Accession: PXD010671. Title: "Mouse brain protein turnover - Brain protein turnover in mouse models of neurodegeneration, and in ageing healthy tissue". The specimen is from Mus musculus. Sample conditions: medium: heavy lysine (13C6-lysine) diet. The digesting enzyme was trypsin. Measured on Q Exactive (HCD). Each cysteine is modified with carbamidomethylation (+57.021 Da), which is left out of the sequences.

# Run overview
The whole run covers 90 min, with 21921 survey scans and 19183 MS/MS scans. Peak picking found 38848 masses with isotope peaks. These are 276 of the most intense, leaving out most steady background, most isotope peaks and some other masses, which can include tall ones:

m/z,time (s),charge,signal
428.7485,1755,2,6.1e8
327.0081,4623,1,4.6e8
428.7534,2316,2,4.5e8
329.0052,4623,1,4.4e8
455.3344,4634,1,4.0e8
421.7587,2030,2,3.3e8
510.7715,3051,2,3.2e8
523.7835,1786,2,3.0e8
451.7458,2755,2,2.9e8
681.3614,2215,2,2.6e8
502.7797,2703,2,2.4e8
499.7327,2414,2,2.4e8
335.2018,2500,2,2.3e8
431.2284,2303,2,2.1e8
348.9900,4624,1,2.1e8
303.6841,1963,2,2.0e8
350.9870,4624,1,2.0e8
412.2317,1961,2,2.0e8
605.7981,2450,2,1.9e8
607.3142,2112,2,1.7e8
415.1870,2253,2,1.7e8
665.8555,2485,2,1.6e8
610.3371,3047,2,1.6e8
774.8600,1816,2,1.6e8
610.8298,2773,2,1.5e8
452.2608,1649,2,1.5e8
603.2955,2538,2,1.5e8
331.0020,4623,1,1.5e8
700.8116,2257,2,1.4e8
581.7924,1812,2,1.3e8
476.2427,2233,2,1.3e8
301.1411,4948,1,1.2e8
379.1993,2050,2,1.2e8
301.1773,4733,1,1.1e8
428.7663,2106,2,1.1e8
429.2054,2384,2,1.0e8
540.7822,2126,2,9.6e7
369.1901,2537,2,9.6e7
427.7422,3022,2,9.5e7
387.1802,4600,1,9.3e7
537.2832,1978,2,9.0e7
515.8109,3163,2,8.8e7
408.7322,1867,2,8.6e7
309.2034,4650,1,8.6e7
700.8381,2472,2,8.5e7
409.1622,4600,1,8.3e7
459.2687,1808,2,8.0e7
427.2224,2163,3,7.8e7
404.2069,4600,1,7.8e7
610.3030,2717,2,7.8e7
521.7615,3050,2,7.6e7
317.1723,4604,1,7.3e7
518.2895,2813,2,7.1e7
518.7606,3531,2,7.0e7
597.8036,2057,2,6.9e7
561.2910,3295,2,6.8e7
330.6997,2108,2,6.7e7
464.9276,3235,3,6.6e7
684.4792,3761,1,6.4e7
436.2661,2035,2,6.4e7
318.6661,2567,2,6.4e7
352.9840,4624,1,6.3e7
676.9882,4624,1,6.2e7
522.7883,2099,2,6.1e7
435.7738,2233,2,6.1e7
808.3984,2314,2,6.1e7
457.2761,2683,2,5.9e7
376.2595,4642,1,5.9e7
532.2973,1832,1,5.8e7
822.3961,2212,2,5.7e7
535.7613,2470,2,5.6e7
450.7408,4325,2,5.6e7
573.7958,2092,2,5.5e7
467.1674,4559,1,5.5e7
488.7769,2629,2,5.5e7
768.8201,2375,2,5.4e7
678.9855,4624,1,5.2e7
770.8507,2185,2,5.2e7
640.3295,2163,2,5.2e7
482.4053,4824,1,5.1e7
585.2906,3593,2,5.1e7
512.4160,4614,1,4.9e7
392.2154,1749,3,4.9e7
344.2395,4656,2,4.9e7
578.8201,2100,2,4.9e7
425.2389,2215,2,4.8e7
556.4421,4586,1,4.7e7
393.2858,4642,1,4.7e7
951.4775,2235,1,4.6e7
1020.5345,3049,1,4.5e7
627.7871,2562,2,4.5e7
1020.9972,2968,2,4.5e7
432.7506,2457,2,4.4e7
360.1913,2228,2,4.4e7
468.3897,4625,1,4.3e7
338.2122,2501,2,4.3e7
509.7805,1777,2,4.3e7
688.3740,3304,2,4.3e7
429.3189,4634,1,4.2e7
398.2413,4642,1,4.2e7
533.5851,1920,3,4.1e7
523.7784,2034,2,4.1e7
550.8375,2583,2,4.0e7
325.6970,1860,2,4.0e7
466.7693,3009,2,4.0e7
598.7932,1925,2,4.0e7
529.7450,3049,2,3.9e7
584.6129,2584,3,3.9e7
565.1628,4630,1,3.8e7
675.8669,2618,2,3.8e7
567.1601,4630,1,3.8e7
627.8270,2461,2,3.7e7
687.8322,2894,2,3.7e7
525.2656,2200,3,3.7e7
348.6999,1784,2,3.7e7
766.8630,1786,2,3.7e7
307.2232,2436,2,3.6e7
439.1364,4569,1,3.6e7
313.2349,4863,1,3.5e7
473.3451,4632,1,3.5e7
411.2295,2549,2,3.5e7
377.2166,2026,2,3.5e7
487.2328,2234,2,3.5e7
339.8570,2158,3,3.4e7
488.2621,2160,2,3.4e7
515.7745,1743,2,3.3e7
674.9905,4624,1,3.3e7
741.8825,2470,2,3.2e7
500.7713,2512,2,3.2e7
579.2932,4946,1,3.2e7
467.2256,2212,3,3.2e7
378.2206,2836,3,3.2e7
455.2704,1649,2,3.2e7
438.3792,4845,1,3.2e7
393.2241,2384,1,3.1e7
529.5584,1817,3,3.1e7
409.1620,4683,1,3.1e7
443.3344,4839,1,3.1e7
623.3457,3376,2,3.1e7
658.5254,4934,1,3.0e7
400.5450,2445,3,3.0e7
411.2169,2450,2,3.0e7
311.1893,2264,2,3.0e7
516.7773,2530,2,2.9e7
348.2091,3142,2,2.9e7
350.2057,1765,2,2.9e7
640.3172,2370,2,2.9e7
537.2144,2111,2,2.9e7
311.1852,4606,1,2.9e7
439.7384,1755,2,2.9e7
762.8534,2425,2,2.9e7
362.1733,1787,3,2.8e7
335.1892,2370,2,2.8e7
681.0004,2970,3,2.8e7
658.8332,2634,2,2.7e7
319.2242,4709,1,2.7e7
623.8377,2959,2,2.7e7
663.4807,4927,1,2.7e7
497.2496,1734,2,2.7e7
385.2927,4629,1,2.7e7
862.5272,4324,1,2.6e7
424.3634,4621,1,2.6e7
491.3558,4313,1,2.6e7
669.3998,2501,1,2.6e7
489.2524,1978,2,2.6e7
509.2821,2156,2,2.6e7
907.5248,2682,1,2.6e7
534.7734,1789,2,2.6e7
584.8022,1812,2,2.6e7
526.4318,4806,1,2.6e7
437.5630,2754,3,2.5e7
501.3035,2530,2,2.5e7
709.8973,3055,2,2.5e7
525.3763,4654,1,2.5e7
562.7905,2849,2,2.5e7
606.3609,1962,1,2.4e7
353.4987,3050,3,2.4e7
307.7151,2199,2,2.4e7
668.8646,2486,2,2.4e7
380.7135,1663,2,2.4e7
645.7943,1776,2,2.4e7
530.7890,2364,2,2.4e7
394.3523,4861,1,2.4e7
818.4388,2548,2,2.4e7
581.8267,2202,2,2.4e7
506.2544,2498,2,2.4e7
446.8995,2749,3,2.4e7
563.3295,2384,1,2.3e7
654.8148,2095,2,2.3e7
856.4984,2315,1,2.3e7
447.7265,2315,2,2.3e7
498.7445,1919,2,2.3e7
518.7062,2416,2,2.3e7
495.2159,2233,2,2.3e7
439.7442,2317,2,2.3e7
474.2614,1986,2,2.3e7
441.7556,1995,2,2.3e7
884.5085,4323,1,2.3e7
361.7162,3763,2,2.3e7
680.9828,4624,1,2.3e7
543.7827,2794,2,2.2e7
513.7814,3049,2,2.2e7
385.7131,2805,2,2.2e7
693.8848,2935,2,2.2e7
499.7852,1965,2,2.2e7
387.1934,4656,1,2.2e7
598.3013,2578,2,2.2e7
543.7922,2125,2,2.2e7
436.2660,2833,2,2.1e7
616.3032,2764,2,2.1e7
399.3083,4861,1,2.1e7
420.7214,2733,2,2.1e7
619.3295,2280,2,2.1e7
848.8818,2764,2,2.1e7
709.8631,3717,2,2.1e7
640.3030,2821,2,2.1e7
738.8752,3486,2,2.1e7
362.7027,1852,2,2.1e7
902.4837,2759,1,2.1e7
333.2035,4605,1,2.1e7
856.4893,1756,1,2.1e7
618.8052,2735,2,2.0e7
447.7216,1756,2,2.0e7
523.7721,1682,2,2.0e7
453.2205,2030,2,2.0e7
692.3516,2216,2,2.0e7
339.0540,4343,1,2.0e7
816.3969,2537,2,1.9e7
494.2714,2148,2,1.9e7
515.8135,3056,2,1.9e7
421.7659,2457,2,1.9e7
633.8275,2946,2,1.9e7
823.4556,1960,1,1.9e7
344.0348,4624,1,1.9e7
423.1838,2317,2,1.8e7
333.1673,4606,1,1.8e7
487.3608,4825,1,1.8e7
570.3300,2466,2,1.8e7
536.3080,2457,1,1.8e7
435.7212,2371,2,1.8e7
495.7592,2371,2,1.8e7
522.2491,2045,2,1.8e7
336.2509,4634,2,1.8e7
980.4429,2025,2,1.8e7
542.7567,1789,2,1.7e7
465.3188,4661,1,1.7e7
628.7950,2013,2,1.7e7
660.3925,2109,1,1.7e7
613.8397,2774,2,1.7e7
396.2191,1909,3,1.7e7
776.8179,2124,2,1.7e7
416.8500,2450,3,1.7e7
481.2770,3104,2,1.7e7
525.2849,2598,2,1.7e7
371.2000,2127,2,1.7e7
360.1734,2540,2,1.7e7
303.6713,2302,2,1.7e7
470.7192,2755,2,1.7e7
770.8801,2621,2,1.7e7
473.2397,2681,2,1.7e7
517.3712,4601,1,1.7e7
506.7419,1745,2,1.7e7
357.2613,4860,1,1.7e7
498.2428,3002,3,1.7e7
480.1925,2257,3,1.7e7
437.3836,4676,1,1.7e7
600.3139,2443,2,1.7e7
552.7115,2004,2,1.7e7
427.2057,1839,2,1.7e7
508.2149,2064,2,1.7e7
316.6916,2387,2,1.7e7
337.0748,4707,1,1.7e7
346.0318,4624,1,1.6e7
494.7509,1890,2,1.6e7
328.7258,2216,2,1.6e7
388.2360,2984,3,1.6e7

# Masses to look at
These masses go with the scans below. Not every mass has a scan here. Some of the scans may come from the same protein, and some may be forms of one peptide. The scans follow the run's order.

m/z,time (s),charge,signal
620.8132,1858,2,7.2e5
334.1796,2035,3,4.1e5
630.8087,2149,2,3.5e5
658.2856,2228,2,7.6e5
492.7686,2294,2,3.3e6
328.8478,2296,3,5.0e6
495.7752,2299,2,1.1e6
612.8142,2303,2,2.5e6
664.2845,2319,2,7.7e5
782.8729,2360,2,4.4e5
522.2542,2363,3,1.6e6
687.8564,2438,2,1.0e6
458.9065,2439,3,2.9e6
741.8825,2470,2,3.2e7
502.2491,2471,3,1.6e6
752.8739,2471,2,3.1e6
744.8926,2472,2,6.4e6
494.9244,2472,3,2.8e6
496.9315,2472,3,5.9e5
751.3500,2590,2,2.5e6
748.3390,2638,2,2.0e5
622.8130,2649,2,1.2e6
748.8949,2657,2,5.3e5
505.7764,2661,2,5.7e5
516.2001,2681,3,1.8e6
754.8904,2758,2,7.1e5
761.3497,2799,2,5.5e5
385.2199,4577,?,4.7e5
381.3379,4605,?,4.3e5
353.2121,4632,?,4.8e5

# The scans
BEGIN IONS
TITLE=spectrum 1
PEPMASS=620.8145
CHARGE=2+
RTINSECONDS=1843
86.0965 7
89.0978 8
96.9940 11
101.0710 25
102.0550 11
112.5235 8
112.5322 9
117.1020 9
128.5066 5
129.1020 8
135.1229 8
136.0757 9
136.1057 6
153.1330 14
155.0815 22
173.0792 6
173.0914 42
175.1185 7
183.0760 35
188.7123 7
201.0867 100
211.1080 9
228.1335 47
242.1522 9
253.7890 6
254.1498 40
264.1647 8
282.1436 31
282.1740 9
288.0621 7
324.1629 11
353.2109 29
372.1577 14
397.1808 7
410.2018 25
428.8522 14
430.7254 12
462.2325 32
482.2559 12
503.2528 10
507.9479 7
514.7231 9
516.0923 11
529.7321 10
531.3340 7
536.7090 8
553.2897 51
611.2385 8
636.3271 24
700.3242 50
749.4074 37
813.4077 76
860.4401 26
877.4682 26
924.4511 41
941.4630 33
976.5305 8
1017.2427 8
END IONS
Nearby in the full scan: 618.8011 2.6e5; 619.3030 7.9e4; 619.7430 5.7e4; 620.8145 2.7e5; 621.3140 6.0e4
Match: EAVQLM(ox)AEAEK(+6)
Posterior probability: 99%
Protein: Beta-soluble NSF attachment protein (Napb, P28663)
Ions assigned: y1+ (153.1330), y2+ (282.1740), y3+ (353.2109), y4+ (482.2559), y5+ (553.2897), y6+ (700.3242), y7+ (813.4077), y8+ (941.4630), b2+ (201.0867), y1-H2O+ (135.1229), y1-NH3+ (136.1057), y2-H2O+ (264.1647), y6-CH4SO+ (636.3271), y7-CH4SO+ (749.4074), y8-CH4SO+ (877.4682), y8-H2O++ (462.2325), y9-CH4SO+ (976.5305), b2-H2O+ (183.0760), b3-H2O+ (282.1436), b4-H2O+ (410.2018), a1+ (102.0550), a2+ (173.0914), int VQ (228.1335), immonium L/I (86.0965), immonium Q (101.0710)

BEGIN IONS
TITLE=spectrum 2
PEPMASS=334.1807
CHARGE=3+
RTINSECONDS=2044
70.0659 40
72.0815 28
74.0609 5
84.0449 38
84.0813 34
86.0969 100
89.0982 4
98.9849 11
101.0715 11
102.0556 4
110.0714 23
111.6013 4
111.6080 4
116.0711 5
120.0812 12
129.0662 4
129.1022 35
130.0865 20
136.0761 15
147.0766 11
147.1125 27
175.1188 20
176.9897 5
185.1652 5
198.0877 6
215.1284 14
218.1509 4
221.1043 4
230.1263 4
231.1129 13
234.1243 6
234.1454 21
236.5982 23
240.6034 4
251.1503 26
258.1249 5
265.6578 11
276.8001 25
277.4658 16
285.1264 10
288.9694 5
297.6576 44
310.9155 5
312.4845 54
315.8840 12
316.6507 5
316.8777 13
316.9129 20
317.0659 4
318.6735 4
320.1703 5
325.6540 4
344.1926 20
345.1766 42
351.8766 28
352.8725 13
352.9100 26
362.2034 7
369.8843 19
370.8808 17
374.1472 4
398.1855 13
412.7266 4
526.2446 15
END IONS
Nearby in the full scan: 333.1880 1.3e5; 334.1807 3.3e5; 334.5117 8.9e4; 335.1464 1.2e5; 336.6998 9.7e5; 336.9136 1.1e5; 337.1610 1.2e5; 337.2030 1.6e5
Match: LHM(ox)QLQSK
Posterior probability: 99%
Protein: Beta-soluble NSF attachment protein (Napb, P28663)
Ions assigned: y1+ (147.1125), y1++ (74.0609), y2+ (234.1454), y3+ (362.2034), b2+ (251.1503), b3+ (398.1855), b4+ (526.2446), b5++ (320.1703), y1-H2O+ (129.1022), y1-NH3+ (130.0865), y3-H2O+ (344.1926), y3-NH3+ (345.1766), immonium Q-NH3 (84.0449), immonium K-NH3 (84.0813), immonium L/I (86.0969), immonium Q (101.0715), immonium H (110.0714)

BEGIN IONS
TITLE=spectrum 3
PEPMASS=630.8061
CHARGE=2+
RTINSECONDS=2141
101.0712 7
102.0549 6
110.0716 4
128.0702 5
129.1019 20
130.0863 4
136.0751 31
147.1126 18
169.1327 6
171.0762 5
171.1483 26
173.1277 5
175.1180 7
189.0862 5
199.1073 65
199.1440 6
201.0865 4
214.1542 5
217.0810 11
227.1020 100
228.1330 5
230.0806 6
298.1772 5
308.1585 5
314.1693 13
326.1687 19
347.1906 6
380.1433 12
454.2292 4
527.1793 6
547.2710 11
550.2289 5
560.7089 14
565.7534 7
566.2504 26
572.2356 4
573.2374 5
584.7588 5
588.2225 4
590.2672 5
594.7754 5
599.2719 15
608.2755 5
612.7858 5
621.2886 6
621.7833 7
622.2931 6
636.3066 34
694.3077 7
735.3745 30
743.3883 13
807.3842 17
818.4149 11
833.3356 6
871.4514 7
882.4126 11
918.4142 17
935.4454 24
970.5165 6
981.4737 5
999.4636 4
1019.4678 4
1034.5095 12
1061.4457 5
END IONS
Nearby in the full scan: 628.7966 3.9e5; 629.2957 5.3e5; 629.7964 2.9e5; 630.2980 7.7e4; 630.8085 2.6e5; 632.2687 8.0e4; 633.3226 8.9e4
Match: (+26)-EAVQLM(ox)AEAEK
Posterior probability: 85%
Protein: Beta-soluble NSF attachment protein (Napb, P28663)
Ions assigned: y1+ (147.1126), y3+ (347.1906), y5+ (547.2710), y6+ (694.3077), y7+ (807.3842), y8+ (935.4454), y9+ (1034.5095), b2+ (227.1020), b3+ (326.1687), b4+ (454.2292), y1-H2O+ (129.1019), y1-NH3+ (130.0863), y7-CH4SO+ (743.3883), y8-CH4SO+ (871.4514), y8-NH3+ (918.4142), y9-CH4SO+ (970.5165), b3-H2O+ (308.1585), a1+ (128.0702), a2+ (199.1073), a3+ (298.1772), p-NH3++ (622.2931), int AE (201.0865), int VQ (228.1330), immonium Q (101.0712), immonium E (102.0549)

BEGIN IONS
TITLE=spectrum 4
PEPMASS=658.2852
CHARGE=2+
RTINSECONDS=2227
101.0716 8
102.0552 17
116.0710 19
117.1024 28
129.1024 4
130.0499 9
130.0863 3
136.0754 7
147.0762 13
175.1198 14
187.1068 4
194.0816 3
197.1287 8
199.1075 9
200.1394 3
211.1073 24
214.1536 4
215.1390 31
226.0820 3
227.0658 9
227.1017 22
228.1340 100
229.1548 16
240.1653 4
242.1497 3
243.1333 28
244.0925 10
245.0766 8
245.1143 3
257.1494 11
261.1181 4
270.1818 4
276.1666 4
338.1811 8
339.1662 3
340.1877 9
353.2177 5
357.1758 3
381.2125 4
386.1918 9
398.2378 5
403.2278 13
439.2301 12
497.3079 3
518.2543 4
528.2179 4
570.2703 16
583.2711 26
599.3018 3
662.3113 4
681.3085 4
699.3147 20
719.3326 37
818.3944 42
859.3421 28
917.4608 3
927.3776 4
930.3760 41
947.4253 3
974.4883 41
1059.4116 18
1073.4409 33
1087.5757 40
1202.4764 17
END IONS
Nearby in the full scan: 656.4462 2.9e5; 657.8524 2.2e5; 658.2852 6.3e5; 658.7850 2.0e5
Match: IEE(me)ACEMYTR
Posterior probability: 80%
Also possible: IE(me)EACEMYTR - 10%
The doubt is over which residue is modified.
Protein: Beta-soluble NSF attachment protein (Napb, P28663)
Ions assigned (best match): y1+ (175.1198), y2+ (276.1666), y3+ (439.2301), y4+ (570.2703), y5+ (699.3147), y6+ (859.3421), y7+ (930.3760), y8+ (1073.4409), y9+ (1202.4764), b2+ (243.1333), b3+ (386.1918), y5-H2O+ (681.3085), y8-H2O++ (528.2179), a2+ (215.1390), immonium E (102.0552), immonium Y (136.0754)

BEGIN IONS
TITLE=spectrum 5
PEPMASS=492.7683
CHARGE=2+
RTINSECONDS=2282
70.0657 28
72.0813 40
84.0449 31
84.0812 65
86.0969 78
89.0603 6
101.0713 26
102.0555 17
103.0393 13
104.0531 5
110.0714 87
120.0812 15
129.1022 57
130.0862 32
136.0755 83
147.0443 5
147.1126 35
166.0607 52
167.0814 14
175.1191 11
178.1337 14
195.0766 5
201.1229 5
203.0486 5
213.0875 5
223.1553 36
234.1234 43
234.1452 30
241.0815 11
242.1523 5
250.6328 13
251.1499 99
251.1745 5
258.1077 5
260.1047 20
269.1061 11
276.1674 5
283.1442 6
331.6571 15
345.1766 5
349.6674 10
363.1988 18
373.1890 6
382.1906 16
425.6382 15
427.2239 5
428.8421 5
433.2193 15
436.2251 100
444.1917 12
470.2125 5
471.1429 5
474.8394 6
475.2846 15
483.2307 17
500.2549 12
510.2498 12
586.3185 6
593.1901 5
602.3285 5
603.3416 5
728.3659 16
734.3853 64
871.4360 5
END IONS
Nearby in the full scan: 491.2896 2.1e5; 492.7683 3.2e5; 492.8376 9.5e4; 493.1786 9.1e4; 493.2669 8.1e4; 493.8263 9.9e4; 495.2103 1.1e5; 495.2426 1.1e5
Against scan 2, this peptide measures about 16.00 Da lighter. Recurring here: scan 2's b2+, y1+ and y2+. Shifted by that mass: that scan's b3+ to 382.1906, b4+ to 510.2498.
Match: LHMQLQSK
Posterior probability: 99%
Protein: Beta-soluble NSF attachment protein (Napb, P28663)
Ions assigned: y1+ (147.1126), y2+ (234.1452), y4+ (475.2846), y5+ (603.3416), y6+ (734.3853), y7+ (871.4360), y7++ (436.2251), b2+ (251.1499), b3+ (382.1906), b4+ (510.2498), y1-H2O+ (129.1022), y1-NH3+ (130.0862), y3-NH3+ (345.1766), y5-NH3+ (586.3185), y7-H2O++ (427.2239), a2+ (223.1553), int MQ (260.1047), int HM (269.1061), int MQL (373.1890), immonium Q-NH3 (84.0449), immonium K-NH3 (84.0812), immonium L/I (86.0969), immonium Q (101.0713), immonium M (104.0531), immonium H (110.0714)

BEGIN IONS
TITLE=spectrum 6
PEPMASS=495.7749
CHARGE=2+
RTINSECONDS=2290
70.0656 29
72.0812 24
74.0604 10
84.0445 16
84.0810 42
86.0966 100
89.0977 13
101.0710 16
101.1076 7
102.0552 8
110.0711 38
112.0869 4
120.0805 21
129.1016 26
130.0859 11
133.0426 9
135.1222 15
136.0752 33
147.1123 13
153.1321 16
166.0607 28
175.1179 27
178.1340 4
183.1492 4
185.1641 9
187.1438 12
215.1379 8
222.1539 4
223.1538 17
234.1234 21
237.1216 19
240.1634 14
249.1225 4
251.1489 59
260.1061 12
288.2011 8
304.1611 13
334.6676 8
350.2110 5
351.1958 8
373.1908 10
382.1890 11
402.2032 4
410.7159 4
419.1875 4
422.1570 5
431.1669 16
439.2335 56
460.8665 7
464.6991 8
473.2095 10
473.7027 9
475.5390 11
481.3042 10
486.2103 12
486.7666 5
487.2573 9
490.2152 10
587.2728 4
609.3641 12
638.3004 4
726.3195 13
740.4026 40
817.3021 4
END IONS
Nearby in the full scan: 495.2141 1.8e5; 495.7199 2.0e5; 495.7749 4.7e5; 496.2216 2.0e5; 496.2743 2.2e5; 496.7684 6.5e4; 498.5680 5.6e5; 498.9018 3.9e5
Against scan 5, the neutral mass is about 6.01 Da heavier. Shared peaks include scan 5's b2+ and b3+. Moved by the same mass, divided by the ion's charge: that scan's y2+ to 240.1634, y4+ to 481.3042, y5+ to 609.3641, y6+ to 740.4026, y7++ to 439.2335.
Match: LHMQLQSK(+6)
Posterior probability: 99%
Protein: Beta-soluble NSF attachment protein (Napb, P28663)
Ions assigned: y1+ (153.1321), y2+ (240.1634), y4+ (481.3042), y5+ (609.3641), y6+ (740.4026), y7++ (439.2335), b2+ (251.1489), b3+ (382.1890), y1-H2O+ (135.1222), y2-H2O+ (222.1539), y3-H2O+ (350.2110), y3-NH3+ (351.1958), a2+ (223.1538), p-H2O++ (486.7666), p-NH3++ (487.2573), int MQ (260.1061), int MQL (373.1908), immonium Q-NH3 (84.0445), immonium L/I (86.0966), immonium Q (101.0710), immonium H (110.0711)

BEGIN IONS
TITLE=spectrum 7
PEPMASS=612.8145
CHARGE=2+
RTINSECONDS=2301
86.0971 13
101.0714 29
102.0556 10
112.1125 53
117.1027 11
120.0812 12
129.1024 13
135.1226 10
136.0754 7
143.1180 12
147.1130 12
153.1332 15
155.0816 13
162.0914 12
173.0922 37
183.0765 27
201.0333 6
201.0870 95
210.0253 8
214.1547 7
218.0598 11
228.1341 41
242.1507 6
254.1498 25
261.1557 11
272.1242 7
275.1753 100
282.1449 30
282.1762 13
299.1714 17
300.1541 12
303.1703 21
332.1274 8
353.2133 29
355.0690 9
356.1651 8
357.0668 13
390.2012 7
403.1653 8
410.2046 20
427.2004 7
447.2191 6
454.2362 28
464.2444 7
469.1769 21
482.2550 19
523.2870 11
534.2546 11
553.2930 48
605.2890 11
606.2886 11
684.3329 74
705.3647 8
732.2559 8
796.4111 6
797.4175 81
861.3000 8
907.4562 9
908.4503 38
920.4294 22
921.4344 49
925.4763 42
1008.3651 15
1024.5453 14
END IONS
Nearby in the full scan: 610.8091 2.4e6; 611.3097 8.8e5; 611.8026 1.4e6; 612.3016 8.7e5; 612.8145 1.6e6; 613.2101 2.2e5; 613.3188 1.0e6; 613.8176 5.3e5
Against scan 1, the neutral mass is about 16.00 Da lighter. The peaks in common include that scan's b2+, y1+, y2+, y3+, y4+ and y5+. Shifted by that mass: scan 1's y6+ to 684.3329, y7+ to 797.4175, y8+ to 925.4763.
Match: EAVQLMAEAEK(+6)
Posterior probability: 99%
Protein: Beta-soluble NSF attachment protein (Napb, P28663)
Ions assigned: y1+ (153.1332), y2+ (282.1762), y3+ (353.2133), y4+ (482.2550), y5+ (553.2930), y6+ (684.3329), y7+ (797.4175), y8+ (925.4763), y9+ (1024.5453), b2+ (201.0870), b3+ (300.1541), y1-H2O+ (135.1226), y4-H2O+ (464.2444), y8-NH3+ (908.4503), y8-H2O++ (454.2362), b2-H2O+ (183.0765), b3-H2O+ (282.1449), b4-H2O+ (410.2046), b5-H2O+ (523.2870), a1+ (102.0556), a2+ (173.0922), int QL-CO (214.1547), int VQ (228.1341), int QL (242.1507), int AEA (272.1242), int AVQ (299.1714), int MAE (332.1274), int MAEA (403.1653), immonium L/I (86.0971), immonium Q (101.0714)

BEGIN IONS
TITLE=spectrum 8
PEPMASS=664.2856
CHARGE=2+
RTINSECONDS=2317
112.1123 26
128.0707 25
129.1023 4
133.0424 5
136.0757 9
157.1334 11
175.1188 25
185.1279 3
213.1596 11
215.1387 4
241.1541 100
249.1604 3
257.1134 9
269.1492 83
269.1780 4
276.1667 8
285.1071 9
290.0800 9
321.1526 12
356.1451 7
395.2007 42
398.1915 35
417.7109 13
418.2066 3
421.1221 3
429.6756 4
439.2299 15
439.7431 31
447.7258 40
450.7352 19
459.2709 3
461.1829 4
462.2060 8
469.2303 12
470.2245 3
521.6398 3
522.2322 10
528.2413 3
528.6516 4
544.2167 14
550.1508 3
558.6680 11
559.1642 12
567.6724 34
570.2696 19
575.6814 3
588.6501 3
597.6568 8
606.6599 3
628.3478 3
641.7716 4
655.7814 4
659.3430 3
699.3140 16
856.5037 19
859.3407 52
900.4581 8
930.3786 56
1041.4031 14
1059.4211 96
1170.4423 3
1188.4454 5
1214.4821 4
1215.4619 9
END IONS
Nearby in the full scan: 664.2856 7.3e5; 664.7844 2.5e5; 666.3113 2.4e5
Match: (+26)-IEEACEMYTR
Posterior probability: 85%
Protein: Beta-soluble NSF attachment protein (Napb, P28663)
Ions assigned: y1+ (175.1188), y2+ (276.1667), y3+ (439.2299), y4+ (570.2696), y5+ (699.3140), y6+ (859.3407), y7+ (930.3786), y8+ (1059.4211), b2+ (269.1492), b3+ (398.1915), b4+ (469.2303), y8-H2O+ (1041.4031), a1+ (112.1123), a2+ (241.1541), int CE (290.0800), int CEM (421.1221), immonium C(cam) (133.0424), immonium Y (136.0757)

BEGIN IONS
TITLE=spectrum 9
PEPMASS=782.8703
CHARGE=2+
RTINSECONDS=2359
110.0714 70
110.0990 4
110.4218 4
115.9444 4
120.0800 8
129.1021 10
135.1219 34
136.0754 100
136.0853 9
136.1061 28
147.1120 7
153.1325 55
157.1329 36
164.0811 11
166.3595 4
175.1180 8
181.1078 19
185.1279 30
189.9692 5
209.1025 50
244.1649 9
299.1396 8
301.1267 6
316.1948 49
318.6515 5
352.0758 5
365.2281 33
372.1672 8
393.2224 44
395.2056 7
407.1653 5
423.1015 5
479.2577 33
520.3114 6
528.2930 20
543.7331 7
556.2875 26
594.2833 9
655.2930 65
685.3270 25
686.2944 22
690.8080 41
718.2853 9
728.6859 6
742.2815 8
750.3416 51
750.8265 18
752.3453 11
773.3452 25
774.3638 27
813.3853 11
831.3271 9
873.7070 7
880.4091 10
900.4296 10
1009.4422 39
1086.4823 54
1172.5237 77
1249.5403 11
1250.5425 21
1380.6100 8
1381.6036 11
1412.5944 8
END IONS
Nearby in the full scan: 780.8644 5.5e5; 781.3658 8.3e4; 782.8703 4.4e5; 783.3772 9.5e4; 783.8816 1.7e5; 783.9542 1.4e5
Match: AIAHYEQSADYYK(+6)
Posterior probability: 99%
Protein: Beta-soluble NSF attachment protein (Napb, P28663) (or a close relative)
Ions assigned: y1+ (153.1325), y2+ (316.1948), y3+ (479.2577), y4+ (594.2833), y6+ (752.3453), y7+ (880.4091), y8+ (1009.4422), y9+ (1172.5237), y10++ (655.2930), y11+ (1380.6100), y11++ (690.8080), b2+ (185.1279), b4+ (393.2224), b5+ (556.2875), b6+ (685.3270), b7+ (813.3853), b10+ (1086.4823), b11+ (1249.5403), b12+ (1412.5944), y1-H2O+ (135.1219), y1-NH3+ (136.1061), a2+ (157.1329), a4+ (365.2281), a5+ (528.2930), p-NH3++ (774.3638), int AH-CO (181.1078), int AH (209.1025), int HY (301.1267), int AHY (372.1672), immonium H (110.0714), immonium Y (136.0754), y11+ isotope (1381.6036)

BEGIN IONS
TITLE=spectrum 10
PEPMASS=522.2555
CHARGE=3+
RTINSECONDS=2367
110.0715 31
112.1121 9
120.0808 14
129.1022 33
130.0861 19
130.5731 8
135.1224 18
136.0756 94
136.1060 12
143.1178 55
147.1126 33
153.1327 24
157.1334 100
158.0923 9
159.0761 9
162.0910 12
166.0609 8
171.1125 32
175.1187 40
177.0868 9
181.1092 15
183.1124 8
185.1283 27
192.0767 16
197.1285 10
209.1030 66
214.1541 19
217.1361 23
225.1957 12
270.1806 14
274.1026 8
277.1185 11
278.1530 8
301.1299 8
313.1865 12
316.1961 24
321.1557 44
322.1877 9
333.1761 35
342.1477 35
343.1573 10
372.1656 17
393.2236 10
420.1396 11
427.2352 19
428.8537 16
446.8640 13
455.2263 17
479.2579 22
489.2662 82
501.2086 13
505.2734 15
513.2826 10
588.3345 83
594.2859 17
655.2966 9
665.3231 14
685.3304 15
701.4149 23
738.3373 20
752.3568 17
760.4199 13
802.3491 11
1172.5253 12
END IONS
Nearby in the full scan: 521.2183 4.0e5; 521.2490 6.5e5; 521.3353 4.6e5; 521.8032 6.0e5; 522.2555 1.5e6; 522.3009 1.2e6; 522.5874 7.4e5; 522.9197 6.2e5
Same neutral mass as scan 9, in a different charge state and at about the same time. The peaks in common include scan 9's b6+, y1+, y2+, y3+, y4+, y6+, y9+ and y10++.
Match: AIAHYEQSADYYK(+6)
Posterior probability: 99%
Protein: Beta-soluble NSF attachment protein (Napb, P28663) (or a close relative)
Ions assigned: y1+ (153.1327), y2+ (316.1961), y3+ (479.2579), y4+ (594.2859), y5+ (665.3231), y6+ (752.3568), y9+ (1172.5253), y10++ (655.2966), b2+ (185.1283), b4+ (393.2236), b6+ (685.3304), y1-H2O+ (135.1224), y1-NH3+ (136.1060), a2+ (157.1334), int SAD (274.1026), int IAH (322.1877), int AHY (372.1656), int AHYE (501.2086), immonium H (110.0715), immonium Y (136.0756)

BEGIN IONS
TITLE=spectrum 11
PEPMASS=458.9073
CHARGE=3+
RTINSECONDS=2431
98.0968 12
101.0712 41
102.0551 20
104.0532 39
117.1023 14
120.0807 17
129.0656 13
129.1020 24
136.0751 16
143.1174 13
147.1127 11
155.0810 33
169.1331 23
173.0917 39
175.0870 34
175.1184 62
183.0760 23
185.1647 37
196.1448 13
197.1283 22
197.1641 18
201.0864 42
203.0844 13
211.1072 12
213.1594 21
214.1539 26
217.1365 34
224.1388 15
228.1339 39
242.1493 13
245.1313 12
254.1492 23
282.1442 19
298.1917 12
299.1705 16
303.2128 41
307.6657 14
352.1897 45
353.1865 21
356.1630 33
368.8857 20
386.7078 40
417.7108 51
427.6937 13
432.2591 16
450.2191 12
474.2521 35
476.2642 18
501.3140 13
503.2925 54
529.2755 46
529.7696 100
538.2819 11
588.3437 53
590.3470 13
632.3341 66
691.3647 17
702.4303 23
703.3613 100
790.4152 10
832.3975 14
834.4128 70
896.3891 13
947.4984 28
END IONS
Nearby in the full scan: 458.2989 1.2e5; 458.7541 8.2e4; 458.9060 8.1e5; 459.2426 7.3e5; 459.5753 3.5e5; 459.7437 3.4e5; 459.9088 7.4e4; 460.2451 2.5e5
Relative to scan 7, the neutral mass is about 150.09 Da heavier. Shared peaks include that scan's b2+. Moved by the same mass: that scan's y1+ to 303.2128 (y2+ here), y2+ to 432.2591 (y3+ here), y3+ to 503.2925 (y4+ here), y4+ to 632.3341 (y5+ here), y6+ to 834.4128 (y7+ here).
Match: EAVQLMAEAEKR
Posterior probability: 99%
Protein: Beta-soluble NSF attachment protein (Napb, P28663)
Ions assigned: y1+ (175.1184), y2+ (303.2128), y3+ (432.2591), y4+ (503.2925), y5+ (632.3341), y6++ (352.1897), y7+ (834.4128), y7++ (417.7108), y8+ (947.4984), y8++ (474.2521), y9++ (538.2819), b2+ (201.0864), y5-H2O++ (307.6657), y9-H2O++ (529.2755), y9-NH3++ (529.7696), b2-H2O+ (183.0760), b3-H2O+ (282.1442), a1+ (102.0551), a2+ (173.0917), int MA (203.0844), int QL-CO (214.1539), int LM-CO (217.1365), int VQ (228.1339), int QL (242.1493), int LM (245.1313), int AVQ (299.1705), immonium Q (101.0712), immonium M (104.0532)

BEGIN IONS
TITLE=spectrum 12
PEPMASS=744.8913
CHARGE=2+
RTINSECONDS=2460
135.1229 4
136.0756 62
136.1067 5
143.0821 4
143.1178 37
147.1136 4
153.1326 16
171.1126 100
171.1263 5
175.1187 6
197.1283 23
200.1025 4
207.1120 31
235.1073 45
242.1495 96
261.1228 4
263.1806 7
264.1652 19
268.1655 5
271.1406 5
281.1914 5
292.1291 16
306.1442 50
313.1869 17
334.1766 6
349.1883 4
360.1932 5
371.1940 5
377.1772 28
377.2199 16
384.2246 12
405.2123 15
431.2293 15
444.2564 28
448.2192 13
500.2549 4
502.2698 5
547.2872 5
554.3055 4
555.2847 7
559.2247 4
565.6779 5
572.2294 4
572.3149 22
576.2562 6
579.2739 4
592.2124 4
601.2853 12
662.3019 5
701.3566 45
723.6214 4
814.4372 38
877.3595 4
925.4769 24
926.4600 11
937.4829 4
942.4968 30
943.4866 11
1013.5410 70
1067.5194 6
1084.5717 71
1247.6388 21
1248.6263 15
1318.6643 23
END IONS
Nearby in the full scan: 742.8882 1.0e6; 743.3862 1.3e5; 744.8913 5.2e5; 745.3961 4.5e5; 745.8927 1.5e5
Match: VAAYAAQLEQYQK(+6)
Posterior probability: 99%
Protein: Beta-soluble NSF attachment protein (Napb, P28663)
Ions assigned: y1+ (153.1326), y2+ (281.1914), y3+ (444.2564), y4+ (572.3149), y5+ (701.3566), y6+ (814.4372), y7+ (942.4968), y8+ (1013.5410), y9+ (1084.5717), y10+ (1247.6388), y11+ (1318.6643), b2+ (171.1126), b3+ (242.1495), b4+ (405.2123), b6+ (547.2872), y1-H2O+ (135.1229), y1-NH3+ (136.1067), y2-H2O+ (263.1806), y2-NH3+ (264.1652), y4-H2O+ (554.3055), y4-NH3+ (555.2847), y7-NH3+ (925.4769), a2+ (143.1178), a4+ (377.2199), int AA (143.0821), int AQ (200.1025), int AY-CO (207.1120), int AY (235.1073), int AAQ (271.1406), int QY (292.1291), int AAY (306.1442), int AQL (313.1869), int QLE (371.1940), int AAQL (384.2246), immonium Y (136.0756)

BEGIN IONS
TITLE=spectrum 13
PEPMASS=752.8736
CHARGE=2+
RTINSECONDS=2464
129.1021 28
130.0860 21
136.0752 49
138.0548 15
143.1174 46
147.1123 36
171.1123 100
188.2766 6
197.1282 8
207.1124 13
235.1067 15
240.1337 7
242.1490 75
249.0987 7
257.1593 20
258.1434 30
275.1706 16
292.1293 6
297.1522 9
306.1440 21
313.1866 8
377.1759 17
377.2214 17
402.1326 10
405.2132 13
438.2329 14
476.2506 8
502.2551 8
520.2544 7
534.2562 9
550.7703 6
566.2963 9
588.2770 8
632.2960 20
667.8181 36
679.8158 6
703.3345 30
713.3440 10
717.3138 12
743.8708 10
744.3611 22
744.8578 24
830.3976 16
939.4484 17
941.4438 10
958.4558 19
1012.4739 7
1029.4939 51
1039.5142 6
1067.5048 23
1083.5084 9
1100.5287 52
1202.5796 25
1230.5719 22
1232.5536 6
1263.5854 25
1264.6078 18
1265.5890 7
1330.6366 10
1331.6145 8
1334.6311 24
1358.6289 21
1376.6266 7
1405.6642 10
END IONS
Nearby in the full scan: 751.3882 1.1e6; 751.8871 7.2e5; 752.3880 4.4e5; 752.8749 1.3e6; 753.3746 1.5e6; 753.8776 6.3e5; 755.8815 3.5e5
Relative to scan 12, this peptide measures about 15.96 Da heavier. The peaks in common include that scan's b2+, b3+ and b4+. Moved by the same mass: scan 12's y5+ to 717.3138, y6+ to 830.3976, y7+ to 958.4558, y8+ to 1029.4939, y9+ to 1100.5287.
Match: VAAYAAQLEQYQK with a sodium ion in place of a proton (+21.982 Da); the site is not settled
Posterior probability: 90%
Protein: Beta-soluble NSF attachment protein (Napb, P28663)
Ions assigned: y1+ (147.1123), y2+ (275.1706), y3+ (438.2329), y4+ (566.2963), y5+ (717.3138), y6+ (830.3976), y7+ (958.4558), y8+ (1029.4939), y9+ (1100.5287), y9++ (550.7703), y10+ (1263.5854), y10++ (632.2960), y11+ (1334.6311), y11++ (667.8181), y12+ (1405.6642), y12++ (703.3345), b2+ (171.1123), b3+ (242.1490), b4+ (405.2132), b5+ (476.2506), b9+ (939.4484), b10+ (1067.5048), b11+ (1230.5719), b12+ (1358.6289), y1-H2O+ (129.1021), y1-NH3+ (130.0860), y2-H2O+ (257.1593), y2-NH3+ (258.1434), y8-NH3+ (1012.4739), y9-NH3+ (1083.5084), a2+ (143.1174), a10+ (1039.5142), a11+ (1202.5796), a12+ (1330.6366), p-H2O++ (743.8708), p-NH3++ (744.3611), int AY-CO (207.1124), int AY (235.1067), int QY (292.1293), int AAY (306.1440), int AQL (313.1866), immonium Y (136.0752), p-NH3++ isotope (744.8578)

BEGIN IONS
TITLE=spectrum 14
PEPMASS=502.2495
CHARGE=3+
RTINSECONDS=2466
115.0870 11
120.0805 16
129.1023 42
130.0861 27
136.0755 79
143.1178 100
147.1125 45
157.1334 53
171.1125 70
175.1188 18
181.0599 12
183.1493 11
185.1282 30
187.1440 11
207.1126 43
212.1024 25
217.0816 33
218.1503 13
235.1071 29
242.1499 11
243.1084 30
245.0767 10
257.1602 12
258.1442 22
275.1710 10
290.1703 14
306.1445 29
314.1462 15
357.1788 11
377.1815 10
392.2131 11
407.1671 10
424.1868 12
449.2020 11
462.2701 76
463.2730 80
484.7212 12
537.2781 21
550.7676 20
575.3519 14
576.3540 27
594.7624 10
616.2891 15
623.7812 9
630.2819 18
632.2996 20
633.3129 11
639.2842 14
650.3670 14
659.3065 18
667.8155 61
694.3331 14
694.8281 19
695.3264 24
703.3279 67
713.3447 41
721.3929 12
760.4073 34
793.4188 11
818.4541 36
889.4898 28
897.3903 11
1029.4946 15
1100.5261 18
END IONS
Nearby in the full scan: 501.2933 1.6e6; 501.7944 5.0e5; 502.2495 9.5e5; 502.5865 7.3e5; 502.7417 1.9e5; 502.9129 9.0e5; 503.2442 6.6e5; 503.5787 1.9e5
The same neutral mass as scan 13, at another charge and at about the same time. The peaks in common include that scan's y1+, y2+, y8+, y9+, y9++, y10++, y11++ and y12++.
Match: VAAYAAQLEQYQK with a sodium ion in place of a proton (+21.982 Da); the site is not settled
Posterior probability: 90%
Protein: Beta-soluble NSF attachment protein (Napb, P28663)
Ions assigned: y1+ (147.1125), y2+ (275.1710), y8+ (1029.4946), y9+ (1100.5261), y9++ (550.7676), y10++ (632.2996), y11++ (667.8155), y12++ (703.3279), b2+ (171.1125), b3+ (242.1499), y1-H2O+ (129.1023), y1-NH3+ (130.0861), y2-H2O+ (257.1602), y2-NH3+ (258.1442), y10-NH3++ (623.7812), y11-NH3++ (659.3065), y12-H2O++ (694.3331), y12-NH3++ (694.8281), a2+ (143.1178), int AAY (306.1445), int AAYA (377.1815), immonium Y (136.0755), y12-NH3++ isotope (695.3264)

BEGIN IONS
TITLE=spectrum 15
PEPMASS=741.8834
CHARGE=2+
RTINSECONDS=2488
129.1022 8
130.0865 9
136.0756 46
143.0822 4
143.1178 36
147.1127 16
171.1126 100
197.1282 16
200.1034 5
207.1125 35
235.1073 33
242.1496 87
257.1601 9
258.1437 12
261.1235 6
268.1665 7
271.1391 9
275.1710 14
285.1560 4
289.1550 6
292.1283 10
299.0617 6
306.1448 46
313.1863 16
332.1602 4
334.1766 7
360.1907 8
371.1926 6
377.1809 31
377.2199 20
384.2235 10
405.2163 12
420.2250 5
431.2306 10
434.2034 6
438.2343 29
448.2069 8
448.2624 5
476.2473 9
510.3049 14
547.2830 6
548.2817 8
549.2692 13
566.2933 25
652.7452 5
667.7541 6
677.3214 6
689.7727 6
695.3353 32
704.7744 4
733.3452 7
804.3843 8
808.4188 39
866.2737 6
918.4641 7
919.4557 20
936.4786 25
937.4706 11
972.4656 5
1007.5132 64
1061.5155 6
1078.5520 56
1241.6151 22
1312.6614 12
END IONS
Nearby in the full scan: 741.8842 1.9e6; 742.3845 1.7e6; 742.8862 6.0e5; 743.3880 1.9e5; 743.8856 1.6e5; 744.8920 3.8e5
Compared with scan 12, the neutral mass is about 6.02 Da lighter. Shared peaks include scan 12's b2+, b3+, b4+ and b6+. Shifted by that mass: scan 12's y1+ to 147.1127, y2+ to 275.1710, y3+ to 438.2343, y4+ to 566.2933, y5+ to 695.3353.
Match: VAAYAAQLEQYQK
Posterior probability: 99%
Protein: Beta-soluble NSF attachment protein (Napb, P28663)
Ions assigned: y1+ (147.1127), y2+ (275.1710), y3+ (438.2343), y4+ (566.2933), y5+ (695.3353), y6+ (808.4188), y7+ (936.4786), y8+ (1007.5132), y9+ (1078.5520), y10+ (1241.6151), y11+ (1312.6614), b2+ (171.1126), b3+ (242.1496), b4+ (405.2163), b5+ (476.2473), b6+ (547.2830), y1-H2O+ (129.1022), y1-NH3+ (130.0865), y2-H2O+ (257.1601), y2-NH3+ (258.1437), y3-H2O+ (420.2250), y4-H2O+ (548.2817), y4-NH3+ (549.2692), y5-H2O+ (677.3214), y7-H2O+ (918.4641), y7-NH3+ (919.4557), y9-NH3+ (1061.5155), a2+ (143.1178), a4+ (377.2199), int AA (143.0822), int AQ (200.1034), int AY-CO (207.1125), int AY (235.1073), int AAQ (271.1391), int QY (292.1283), int AAY (306.1448), int AQL (313.1863), int QLE (371.1926), int AAYA (377.1809), int AAQL (384.2235), int YAAQ (434.2034), immonium Y (136.0756)

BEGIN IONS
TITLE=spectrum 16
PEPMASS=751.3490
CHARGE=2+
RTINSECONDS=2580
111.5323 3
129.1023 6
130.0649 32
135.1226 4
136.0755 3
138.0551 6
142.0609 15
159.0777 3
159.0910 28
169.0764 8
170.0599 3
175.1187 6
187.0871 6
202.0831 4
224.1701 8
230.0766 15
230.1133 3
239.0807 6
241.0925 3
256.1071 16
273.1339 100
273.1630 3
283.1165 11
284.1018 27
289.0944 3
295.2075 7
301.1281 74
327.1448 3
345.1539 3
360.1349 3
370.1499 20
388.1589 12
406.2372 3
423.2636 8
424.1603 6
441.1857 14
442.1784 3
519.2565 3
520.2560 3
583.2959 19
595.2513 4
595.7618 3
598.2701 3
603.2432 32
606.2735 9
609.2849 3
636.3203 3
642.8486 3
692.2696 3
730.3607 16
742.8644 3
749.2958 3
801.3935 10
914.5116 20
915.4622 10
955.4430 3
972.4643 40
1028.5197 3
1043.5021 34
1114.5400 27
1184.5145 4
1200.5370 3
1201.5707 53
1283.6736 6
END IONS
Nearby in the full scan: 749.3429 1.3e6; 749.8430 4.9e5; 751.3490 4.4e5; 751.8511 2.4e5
Match: NWSAAGNAFCQAAK(+6)
Posterior probability: 99%
Protein: Beta-soluble NSF attachment protein (Napb, P28663)
Ions assigned: y2+ (224.1701), y3+ (295.2075), y4+ (423.2636), y5+ (583.2959), y6+ (730.3607), y7+ (801.3935), y9+ (972.4643), y10+ (1043.5021), y11+ (1114.5400), y12+ (1201.5707), b2+ (301.1281), b3+ (388.1589), y1-H2O+ (135.1226), y4-NH3+ (406.2372), y9-NH3+ (955.4430), b2-H2O+ (283.1165), b2-NH3+ (284.1018), b3-H2O+ (370.1499), b4-H2O+ (441.1857), b4-NH3+ (442.1784), a2+ (273.1339), int SA (159.0777), int SAA (230.1133), int CQ (289.0944), int WSA-H2O (327.1448), int WSA (345.1539), int CQA (360.1349), immonium W (159.0910)

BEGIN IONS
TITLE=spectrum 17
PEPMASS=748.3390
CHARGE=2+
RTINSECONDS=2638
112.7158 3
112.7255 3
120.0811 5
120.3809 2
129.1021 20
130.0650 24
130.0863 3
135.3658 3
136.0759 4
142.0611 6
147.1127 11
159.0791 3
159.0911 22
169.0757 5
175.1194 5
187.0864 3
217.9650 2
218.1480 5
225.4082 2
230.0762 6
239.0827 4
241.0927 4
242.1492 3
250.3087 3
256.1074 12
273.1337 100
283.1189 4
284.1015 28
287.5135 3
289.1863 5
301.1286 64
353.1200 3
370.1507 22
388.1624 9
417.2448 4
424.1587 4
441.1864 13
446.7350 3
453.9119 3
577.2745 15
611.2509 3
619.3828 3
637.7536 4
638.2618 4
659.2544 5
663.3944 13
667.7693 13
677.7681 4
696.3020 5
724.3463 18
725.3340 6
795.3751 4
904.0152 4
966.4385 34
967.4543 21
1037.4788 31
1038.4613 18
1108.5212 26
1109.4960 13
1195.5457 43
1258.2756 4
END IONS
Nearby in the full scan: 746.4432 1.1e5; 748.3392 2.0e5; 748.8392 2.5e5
Compared with scan 16, the neutral mass is about 6.02 Da lighter. Shared peaks include scan 16's b2+ and b3+. Moved by the same mass: scan 16's y2+ to 218.1480, y3+ to 289.1863, y4+ to 417.2448, y5+ to 577.2745, y6+ to 724.3463.
Match: NWSAAGNAFCQAAK
Posterior probability: 99%
Protein: Beta-soluble NSF attachment protein (Napb, P28663)
Ions assigned: y1+ (147.1127), y2+ (218.1480), y3+ (289.1863), y4+ (417.2448), y5+ (577.2745), y6+ (724.3463), y7+ (795.3751), y9+ (966.4385), y10+ (1037.4788), y11+ (1108.5212), y12+ (1195.5457), b2+ (301.1286), b3+ (388.1624), y1-H2O+ (129.1021), y1-NH3+ (130.0863), b2-H2O+ (283.1189), b2-NH3+ (284.1015), b3-H2O+ (370.1507), b4-H2O+ (441.1864), a2+ (273.1337), immonium F (120.0811), immonium W (159.0911)

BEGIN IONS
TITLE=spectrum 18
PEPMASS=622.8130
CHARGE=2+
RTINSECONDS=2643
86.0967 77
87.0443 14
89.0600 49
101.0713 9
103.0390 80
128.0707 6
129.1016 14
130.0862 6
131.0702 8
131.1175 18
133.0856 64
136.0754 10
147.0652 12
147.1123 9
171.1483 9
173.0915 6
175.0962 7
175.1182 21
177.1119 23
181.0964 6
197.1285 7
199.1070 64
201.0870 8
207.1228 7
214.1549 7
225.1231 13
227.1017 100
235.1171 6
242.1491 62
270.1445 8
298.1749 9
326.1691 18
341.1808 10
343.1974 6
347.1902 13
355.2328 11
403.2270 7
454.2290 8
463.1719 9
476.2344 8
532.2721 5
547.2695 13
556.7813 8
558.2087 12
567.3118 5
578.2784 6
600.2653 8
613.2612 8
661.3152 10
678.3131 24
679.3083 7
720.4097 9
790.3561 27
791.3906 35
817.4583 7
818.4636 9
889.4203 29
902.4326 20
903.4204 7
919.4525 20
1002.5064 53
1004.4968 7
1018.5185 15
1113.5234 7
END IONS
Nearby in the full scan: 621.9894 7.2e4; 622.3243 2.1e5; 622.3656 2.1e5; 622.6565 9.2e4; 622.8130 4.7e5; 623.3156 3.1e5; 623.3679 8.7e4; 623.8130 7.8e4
Against scan 3, the neutral mass is about 15.99 Da lighter. Shared peaks include that scan's b2+, b3+, b4+, y1+, y3+ and y5+. Shifted by that mass: scan 3's y6+ to 678.3131, y7+ to 791.3906, y8+ to 919.4525, y9+ to 1018.5185.
Match: (+26)-EAVQLMAEAEK
Posterior probability: 90%
Protein: Beta-soluble NSF attachment protein (Napb, P28663)
Ions assigned: y1+ (147.1123), y3+ (347.1902), y4+ (476.2344), y5+ (547.2695), y6+ (678.3131), y7+ (791.3906), y8+ (919.4525), y9+ (1018.5185), b2+ (227.1017), b3+ (326.1691), b4+ (454.2290), b5+ (567.3118), y1-H2O+ (129.1016), y1-NH3+ (130.0862), y8-NH3+ (902.4326), a1+ (128.0707), a2+ (199.1070), a3+ (298.1749), immonium L/I (86.0967), immonium Q (101.0713)

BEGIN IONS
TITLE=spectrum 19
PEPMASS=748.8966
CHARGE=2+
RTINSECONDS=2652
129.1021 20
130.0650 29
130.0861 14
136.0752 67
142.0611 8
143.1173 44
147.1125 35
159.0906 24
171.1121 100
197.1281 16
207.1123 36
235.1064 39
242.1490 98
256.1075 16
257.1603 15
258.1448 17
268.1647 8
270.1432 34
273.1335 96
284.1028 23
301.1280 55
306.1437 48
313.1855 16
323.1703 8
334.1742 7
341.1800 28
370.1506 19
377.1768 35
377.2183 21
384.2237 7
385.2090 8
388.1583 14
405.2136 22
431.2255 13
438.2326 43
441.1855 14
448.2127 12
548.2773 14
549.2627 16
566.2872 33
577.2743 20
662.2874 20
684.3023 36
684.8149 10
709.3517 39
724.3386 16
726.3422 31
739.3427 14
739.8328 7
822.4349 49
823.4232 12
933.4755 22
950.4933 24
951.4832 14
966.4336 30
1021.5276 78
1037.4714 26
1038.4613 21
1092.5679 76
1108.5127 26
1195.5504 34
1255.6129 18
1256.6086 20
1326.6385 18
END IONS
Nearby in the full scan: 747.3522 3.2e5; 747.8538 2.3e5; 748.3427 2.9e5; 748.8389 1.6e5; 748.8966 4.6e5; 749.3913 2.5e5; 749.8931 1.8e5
Compared with scan 15, the neutral mass is about 14.03 Da heavier. The peaks in common include scan 15's b2+, b3+, b4+, y1+, y3+ and y4+. Shifted by that mass: that scan's y5+ to 709.3517, y6+ to 822.4349, y7+ to 950.4933, y8+ to 1021.5276, y9+ to 1092.5679.
Match: VAAYAAQLE(me)QYQK
Posterior probability: 90%
Protein: Beta-soluble NSF attachment protein (Napb, P28663)
Ions assigned: y1+ (147.1125), y3+ (438.2326), y4+ (566.2872), y5+ (709.3517), y6+ (822.4349), y7+ (950.4933), y8+ (1021.5276), y9+ (1092.5679), y10+ (1255.6129), b2+ (171.1121), b3+ (242.1490), b4+ (405.2136), y1-H2O+ (129.1021), y1-NH3+ (130.0861), y2-H2O+ (257.1603), y2-NH3+ (258.1448), y4-H2O+ (548.2773), y4-NH3+ (549.2627), y7-NH3+ (933.4755), a2+ (143.1173), a4+ (377.2183), int AY-CO (207.1123), int AY (235.1064), int AAY (306.1437), int AQL (313.1855), int AAQL (384.2237), int QLE(me) (385.2090), immonium Y (136.0752), y10+ isotope (1256.6086)

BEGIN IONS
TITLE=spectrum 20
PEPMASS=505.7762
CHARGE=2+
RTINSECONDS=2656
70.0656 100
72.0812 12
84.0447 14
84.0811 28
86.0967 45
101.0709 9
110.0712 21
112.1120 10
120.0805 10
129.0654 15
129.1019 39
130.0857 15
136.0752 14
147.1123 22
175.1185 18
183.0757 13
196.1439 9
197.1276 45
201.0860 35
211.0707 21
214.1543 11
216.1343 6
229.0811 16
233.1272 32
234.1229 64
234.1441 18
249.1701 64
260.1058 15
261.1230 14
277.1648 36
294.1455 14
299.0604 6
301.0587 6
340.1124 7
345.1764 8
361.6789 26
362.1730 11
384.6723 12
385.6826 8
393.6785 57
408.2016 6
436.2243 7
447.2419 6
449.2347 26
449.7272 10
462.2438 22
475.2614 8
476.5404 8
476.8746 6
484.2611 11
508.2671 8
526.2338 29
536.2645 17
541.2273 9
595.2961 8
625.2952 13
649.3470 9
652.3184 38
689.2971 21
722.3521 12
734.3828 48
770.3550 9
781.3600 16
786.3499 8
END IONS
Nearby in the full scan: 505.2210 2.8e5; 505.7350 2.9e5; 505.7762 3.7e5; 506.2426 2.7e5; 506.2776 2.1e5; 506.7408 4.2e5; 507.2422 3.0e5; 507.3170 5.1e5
Compared with scan 5, this peptide measures about 26.02 Da heavier. Recurring here: scan 5's y1+, y2+, y6+ and y7++. Moved by the same mass: scan 5's b2+ to 277.1648, b3+ to 408.2016, b4+ to 536.2645.
Match: (+26)-LHMQLQSK
Posterior probability: 85%
Protein: Beta-soluble NSF attachment protein (Napb, P28663)
Ions assigned: y1+ (147.1123), y2+ (234.1441), y6+ (734.3828), y7++ (436.2243), b2+ (277.1648), b3+ (408.2016), b4+ (536.2645), b5+ (649.3470), y1-H2O+ (129.1019), y1-NH3+ (130.0857), y2-H2O+ (216.1343), y3-NH3+ (345.1764), a1+ (112.1120), a2+ (249.1701), a4+ (508.2671), immonium Q-NH3 (84.0447), immonium K-NH3 (84.0811), immonium L/I (86.0967), immonium Q (101.0709), immonium H (110.0712)

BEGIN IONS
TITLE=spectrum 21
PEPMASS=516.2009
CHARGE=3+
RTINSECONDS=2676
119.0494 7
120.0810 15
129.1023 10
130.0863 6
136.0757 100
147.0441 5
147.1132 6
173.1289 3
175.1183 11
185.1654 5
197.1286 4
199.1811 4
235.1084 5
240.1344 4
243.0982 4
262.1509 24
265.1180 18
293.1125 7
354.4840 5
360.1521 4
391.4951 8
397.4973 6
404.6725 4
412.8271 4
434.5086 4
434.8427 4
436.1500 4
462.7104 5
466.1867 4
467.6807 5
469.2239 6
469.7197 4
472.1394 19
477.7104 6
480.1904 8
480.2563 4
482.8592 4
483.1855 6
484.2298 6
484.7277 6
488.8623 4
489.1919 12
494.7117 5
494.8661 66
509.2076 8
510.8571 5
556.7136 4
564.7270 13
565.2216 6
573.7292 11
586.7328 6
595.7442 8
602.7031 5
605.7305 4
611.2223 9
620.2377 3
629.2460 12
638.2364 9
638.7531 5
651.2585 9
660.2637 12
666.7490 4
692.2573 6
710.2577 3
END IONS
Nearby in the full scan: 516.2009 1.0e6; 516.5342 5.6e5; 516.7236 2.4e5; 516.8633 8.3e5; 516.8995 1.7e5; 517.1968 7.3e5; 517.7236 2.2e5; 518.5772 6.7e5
Match: no confident match

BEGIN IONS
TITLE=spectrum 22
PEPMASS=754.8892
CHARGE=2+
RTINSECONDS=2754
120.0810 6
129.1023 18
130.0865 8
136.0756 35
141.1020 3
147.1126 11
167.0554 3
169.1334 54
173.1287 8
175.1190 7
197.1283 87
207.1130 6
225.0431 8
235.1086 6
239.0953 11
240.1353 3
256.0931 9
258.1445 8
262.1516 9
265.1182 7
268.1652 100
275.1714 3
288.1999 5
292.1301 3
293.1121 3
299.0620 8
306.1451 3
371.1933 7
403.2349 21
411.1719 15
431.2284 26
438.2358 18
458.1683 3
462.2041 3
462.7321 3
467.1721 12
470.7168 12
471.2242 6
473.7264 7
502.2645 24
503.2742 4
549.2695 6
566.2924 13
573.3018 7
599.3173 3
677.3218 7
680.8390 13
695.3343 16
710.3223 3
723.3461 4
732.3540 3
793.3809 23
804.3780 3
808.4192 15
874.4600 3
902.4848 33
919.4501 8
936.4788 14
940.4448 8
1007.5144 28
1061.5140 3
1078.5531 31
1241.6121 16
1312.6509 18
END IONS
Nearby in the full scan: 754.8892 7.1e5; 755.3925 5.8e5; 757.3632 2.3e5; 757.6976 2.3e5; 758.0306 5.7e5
Relative to scan 15, this peptide measures about 26.01 Da heavier. Shared peaks include that scan's y4+, y5+, y6+, y7+, y8+, y9+, y10+ and y11+. Moved by the same mass: scan 15's b2+ to 197.1283, b3+ to 268.1652, b4+ to 431.2284, b5+ to 502.2645, b6+ to 573.3018.
Match: (+26)-VAAYAAQLEQYQK
Posterior probability: 90%
Protein: Beta-soluble NSF attachment protein (Napb, P28663)
Ions assigned: y1+ (147.1126), y2+ (275.1714), y3+ (438.2358), y4+ (566.2924), y5+ (695.3343), y6+ (808.4192), y7+ (936.4788), y8+ (1007.5144), y9+ (1078.5531), y10+ (1241.6121), y11+ (1312.6509), b2+ (197.1283), b3+ (268.1652), b4+ (431.2284), b5+ (502.2645), b6+ (573.3018), y1-H2O+ (129.1023), y1-NH3+ (130.0865), y2-NH3+ (258.1445), y4-NH3+ (549.2695), y5-H2O+ (677.3218), y7-NH3+ (919.4501), a2+ (169.1334), a4+ (403.2349), int AY-CO (207.1130), int AY (235.1086), int QY (292.1301), int AAY (306.1451), int QLE (371.1933), immonium Y (136.0756)

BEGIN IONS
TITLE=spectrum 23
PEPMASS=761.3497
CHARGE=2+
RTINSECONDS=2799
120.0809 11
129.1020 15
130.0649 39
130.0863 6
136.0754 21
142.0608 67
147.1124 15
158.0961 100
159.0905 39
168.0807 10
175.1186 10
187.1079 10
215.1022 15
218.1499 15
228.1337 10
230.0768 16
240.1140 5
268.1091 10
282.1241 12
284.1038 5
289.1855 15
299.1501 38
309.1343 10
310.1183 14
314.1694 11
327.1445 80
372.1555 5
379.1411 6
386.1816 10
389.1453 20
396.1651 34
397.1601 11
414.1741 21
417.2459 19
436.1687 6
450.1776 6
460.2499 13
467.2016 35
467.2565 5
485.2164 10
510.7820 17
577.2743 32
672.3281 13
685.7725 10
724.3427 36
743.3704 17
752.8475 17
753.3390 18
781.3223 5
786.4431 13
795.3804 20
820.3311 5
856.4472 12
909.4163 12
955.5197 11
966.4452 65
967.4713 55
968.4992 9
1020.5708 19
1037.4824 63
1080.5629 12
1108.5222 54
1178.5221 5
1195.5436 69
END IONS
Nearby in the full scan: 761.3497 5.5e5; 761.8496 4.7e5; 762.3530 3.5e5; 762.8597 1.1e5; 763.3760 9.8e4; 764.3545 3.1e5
Compared with scan 17, the neutral mass is about 26.02 Da heavier. The peaks in common include scan 17's y4+, y5+, y6+, y7+, y9+, y10+, y11+ and y12+. Shifted by that mass: scan 17's b2+ to 327.1445, b3+ to 414.1741.
Match: (+26)-NWSAAGNAFCQAAK
Posterior probability: 60%
Protein: Beta-soluble NSF attachment protein (Napb, P28663), if the peptide is right
Ions assigned: y1+ (147.1124), y2+ (218.1499), y3+ (289.1855), y4+ (417.2459), y5+ (577.2743), y6+ (724.3427), y7+ (795.3804), y8+ (909.4163), y9+ (966.4452), y10+ (1037.4824), y11+ (1108.5222), y12+ (1195.5436), b2+ (327.1445), b3+ (414.1741), b4+ (485.2164), y1-H2O+ (129.1020), y1-NH3+ (130.0863), y12-NH3+ (1178.5221), b2-H2O+ (309.1343), b2-NH3+ (310.1183), b3-H2O+ (396.1651), b4-H2O+ (467.2016), b8-NH3+ (781.3223), a2+ (299.1501), a3+ (386.1816), int AFC (379.1411), immonium F (120.0809), immonium W (159.0905)

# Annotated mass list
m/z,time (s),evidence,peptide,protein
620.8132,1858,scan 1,EAVQLM(ox)AEAEK(+6),Napb
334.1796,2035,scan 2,LHM(ox)QLQSK,Napb
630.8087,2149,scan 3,(+26)-EAVQLM(ox)AEAEK,Napb
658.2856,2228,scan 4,IEE(me)ACEMYTR (site uncertain),Napb
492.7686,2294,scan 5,LHMQLQSK,Napb
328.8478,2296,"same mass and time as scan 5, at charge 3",LHMQLQSK,Napb
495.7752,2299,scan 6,LHMQLQSK(+6),Napb
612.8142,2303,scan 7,EAVQLMAEAEK(+6),Napb
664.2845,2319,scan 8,(+26)-IEEACEMYTR,Napb
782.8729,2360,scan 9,AIAHYEQSADYYK(+6),Napb (or a close relative)
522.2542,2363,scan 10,AIAHYEQSADYYK(+6),Napb (or a close relative)
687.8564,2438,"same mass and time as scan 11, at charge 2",EAVQLMAEAEKR,Napb
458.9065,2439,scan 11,EAVQLMAEAEKR,Napb
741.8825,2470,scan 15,VAAYAAQLEQYQK,Napb
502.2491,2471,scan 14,"VAAYAAQLEQYQK and a sodium ion in place of a proton (+21.982 Da), position not fixed by the fragments",Napb
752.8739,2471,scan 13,VAAYAAQLEQYQK + a sodium ion in place of a proton (+21.982 Da) (site open),Napb
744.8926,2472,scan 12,VAAYAAQLEQYQK(+6),Napb
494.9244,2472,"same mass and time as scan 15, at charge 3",VAAYAAQLEQYQK,Napb
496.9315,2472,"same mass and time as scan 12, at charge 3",VAAYAAQLEQYQK(+6),Napb
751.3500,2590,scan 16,NWSAAGNAFCQAAK(+6),Napb
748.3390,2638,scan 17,NWSAAGNAFCQAAK,Napb
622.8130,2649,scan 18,(+26)-EAVQLMAEAEK,Napb
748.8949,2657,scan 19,VAAYAAQLE(me)QYQK,Napb
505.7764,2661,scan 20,(+26)-LHMQLQSK,Napb
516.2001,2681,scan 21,unassigned,-
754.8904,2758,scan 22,(+26)-VAAYAAQLEQYQK,Napb
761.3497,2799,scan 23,(+26)-NWSAAGNAFCQAAK (uncertain),"Napb, if the peptide is right"
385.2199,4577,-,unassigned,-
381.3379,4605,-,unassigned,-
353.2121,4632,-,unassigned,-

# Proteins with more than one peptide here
- Scans 1, 2, 3, 4, 5, 6, 7, 8, 9, 10, 11, 12, 13, 14, 15, 16, 17, 18, 19, 20 and 22: 7 peptides of Beta-soluble NSF attachment protein (Napb, P28663). These scans cover residues 9-20, 38-47, 57-78, 141-153 and 168-180 of its 298 residues. 1 of the peptides could also come from a close relative. Scan 23 may belong here too.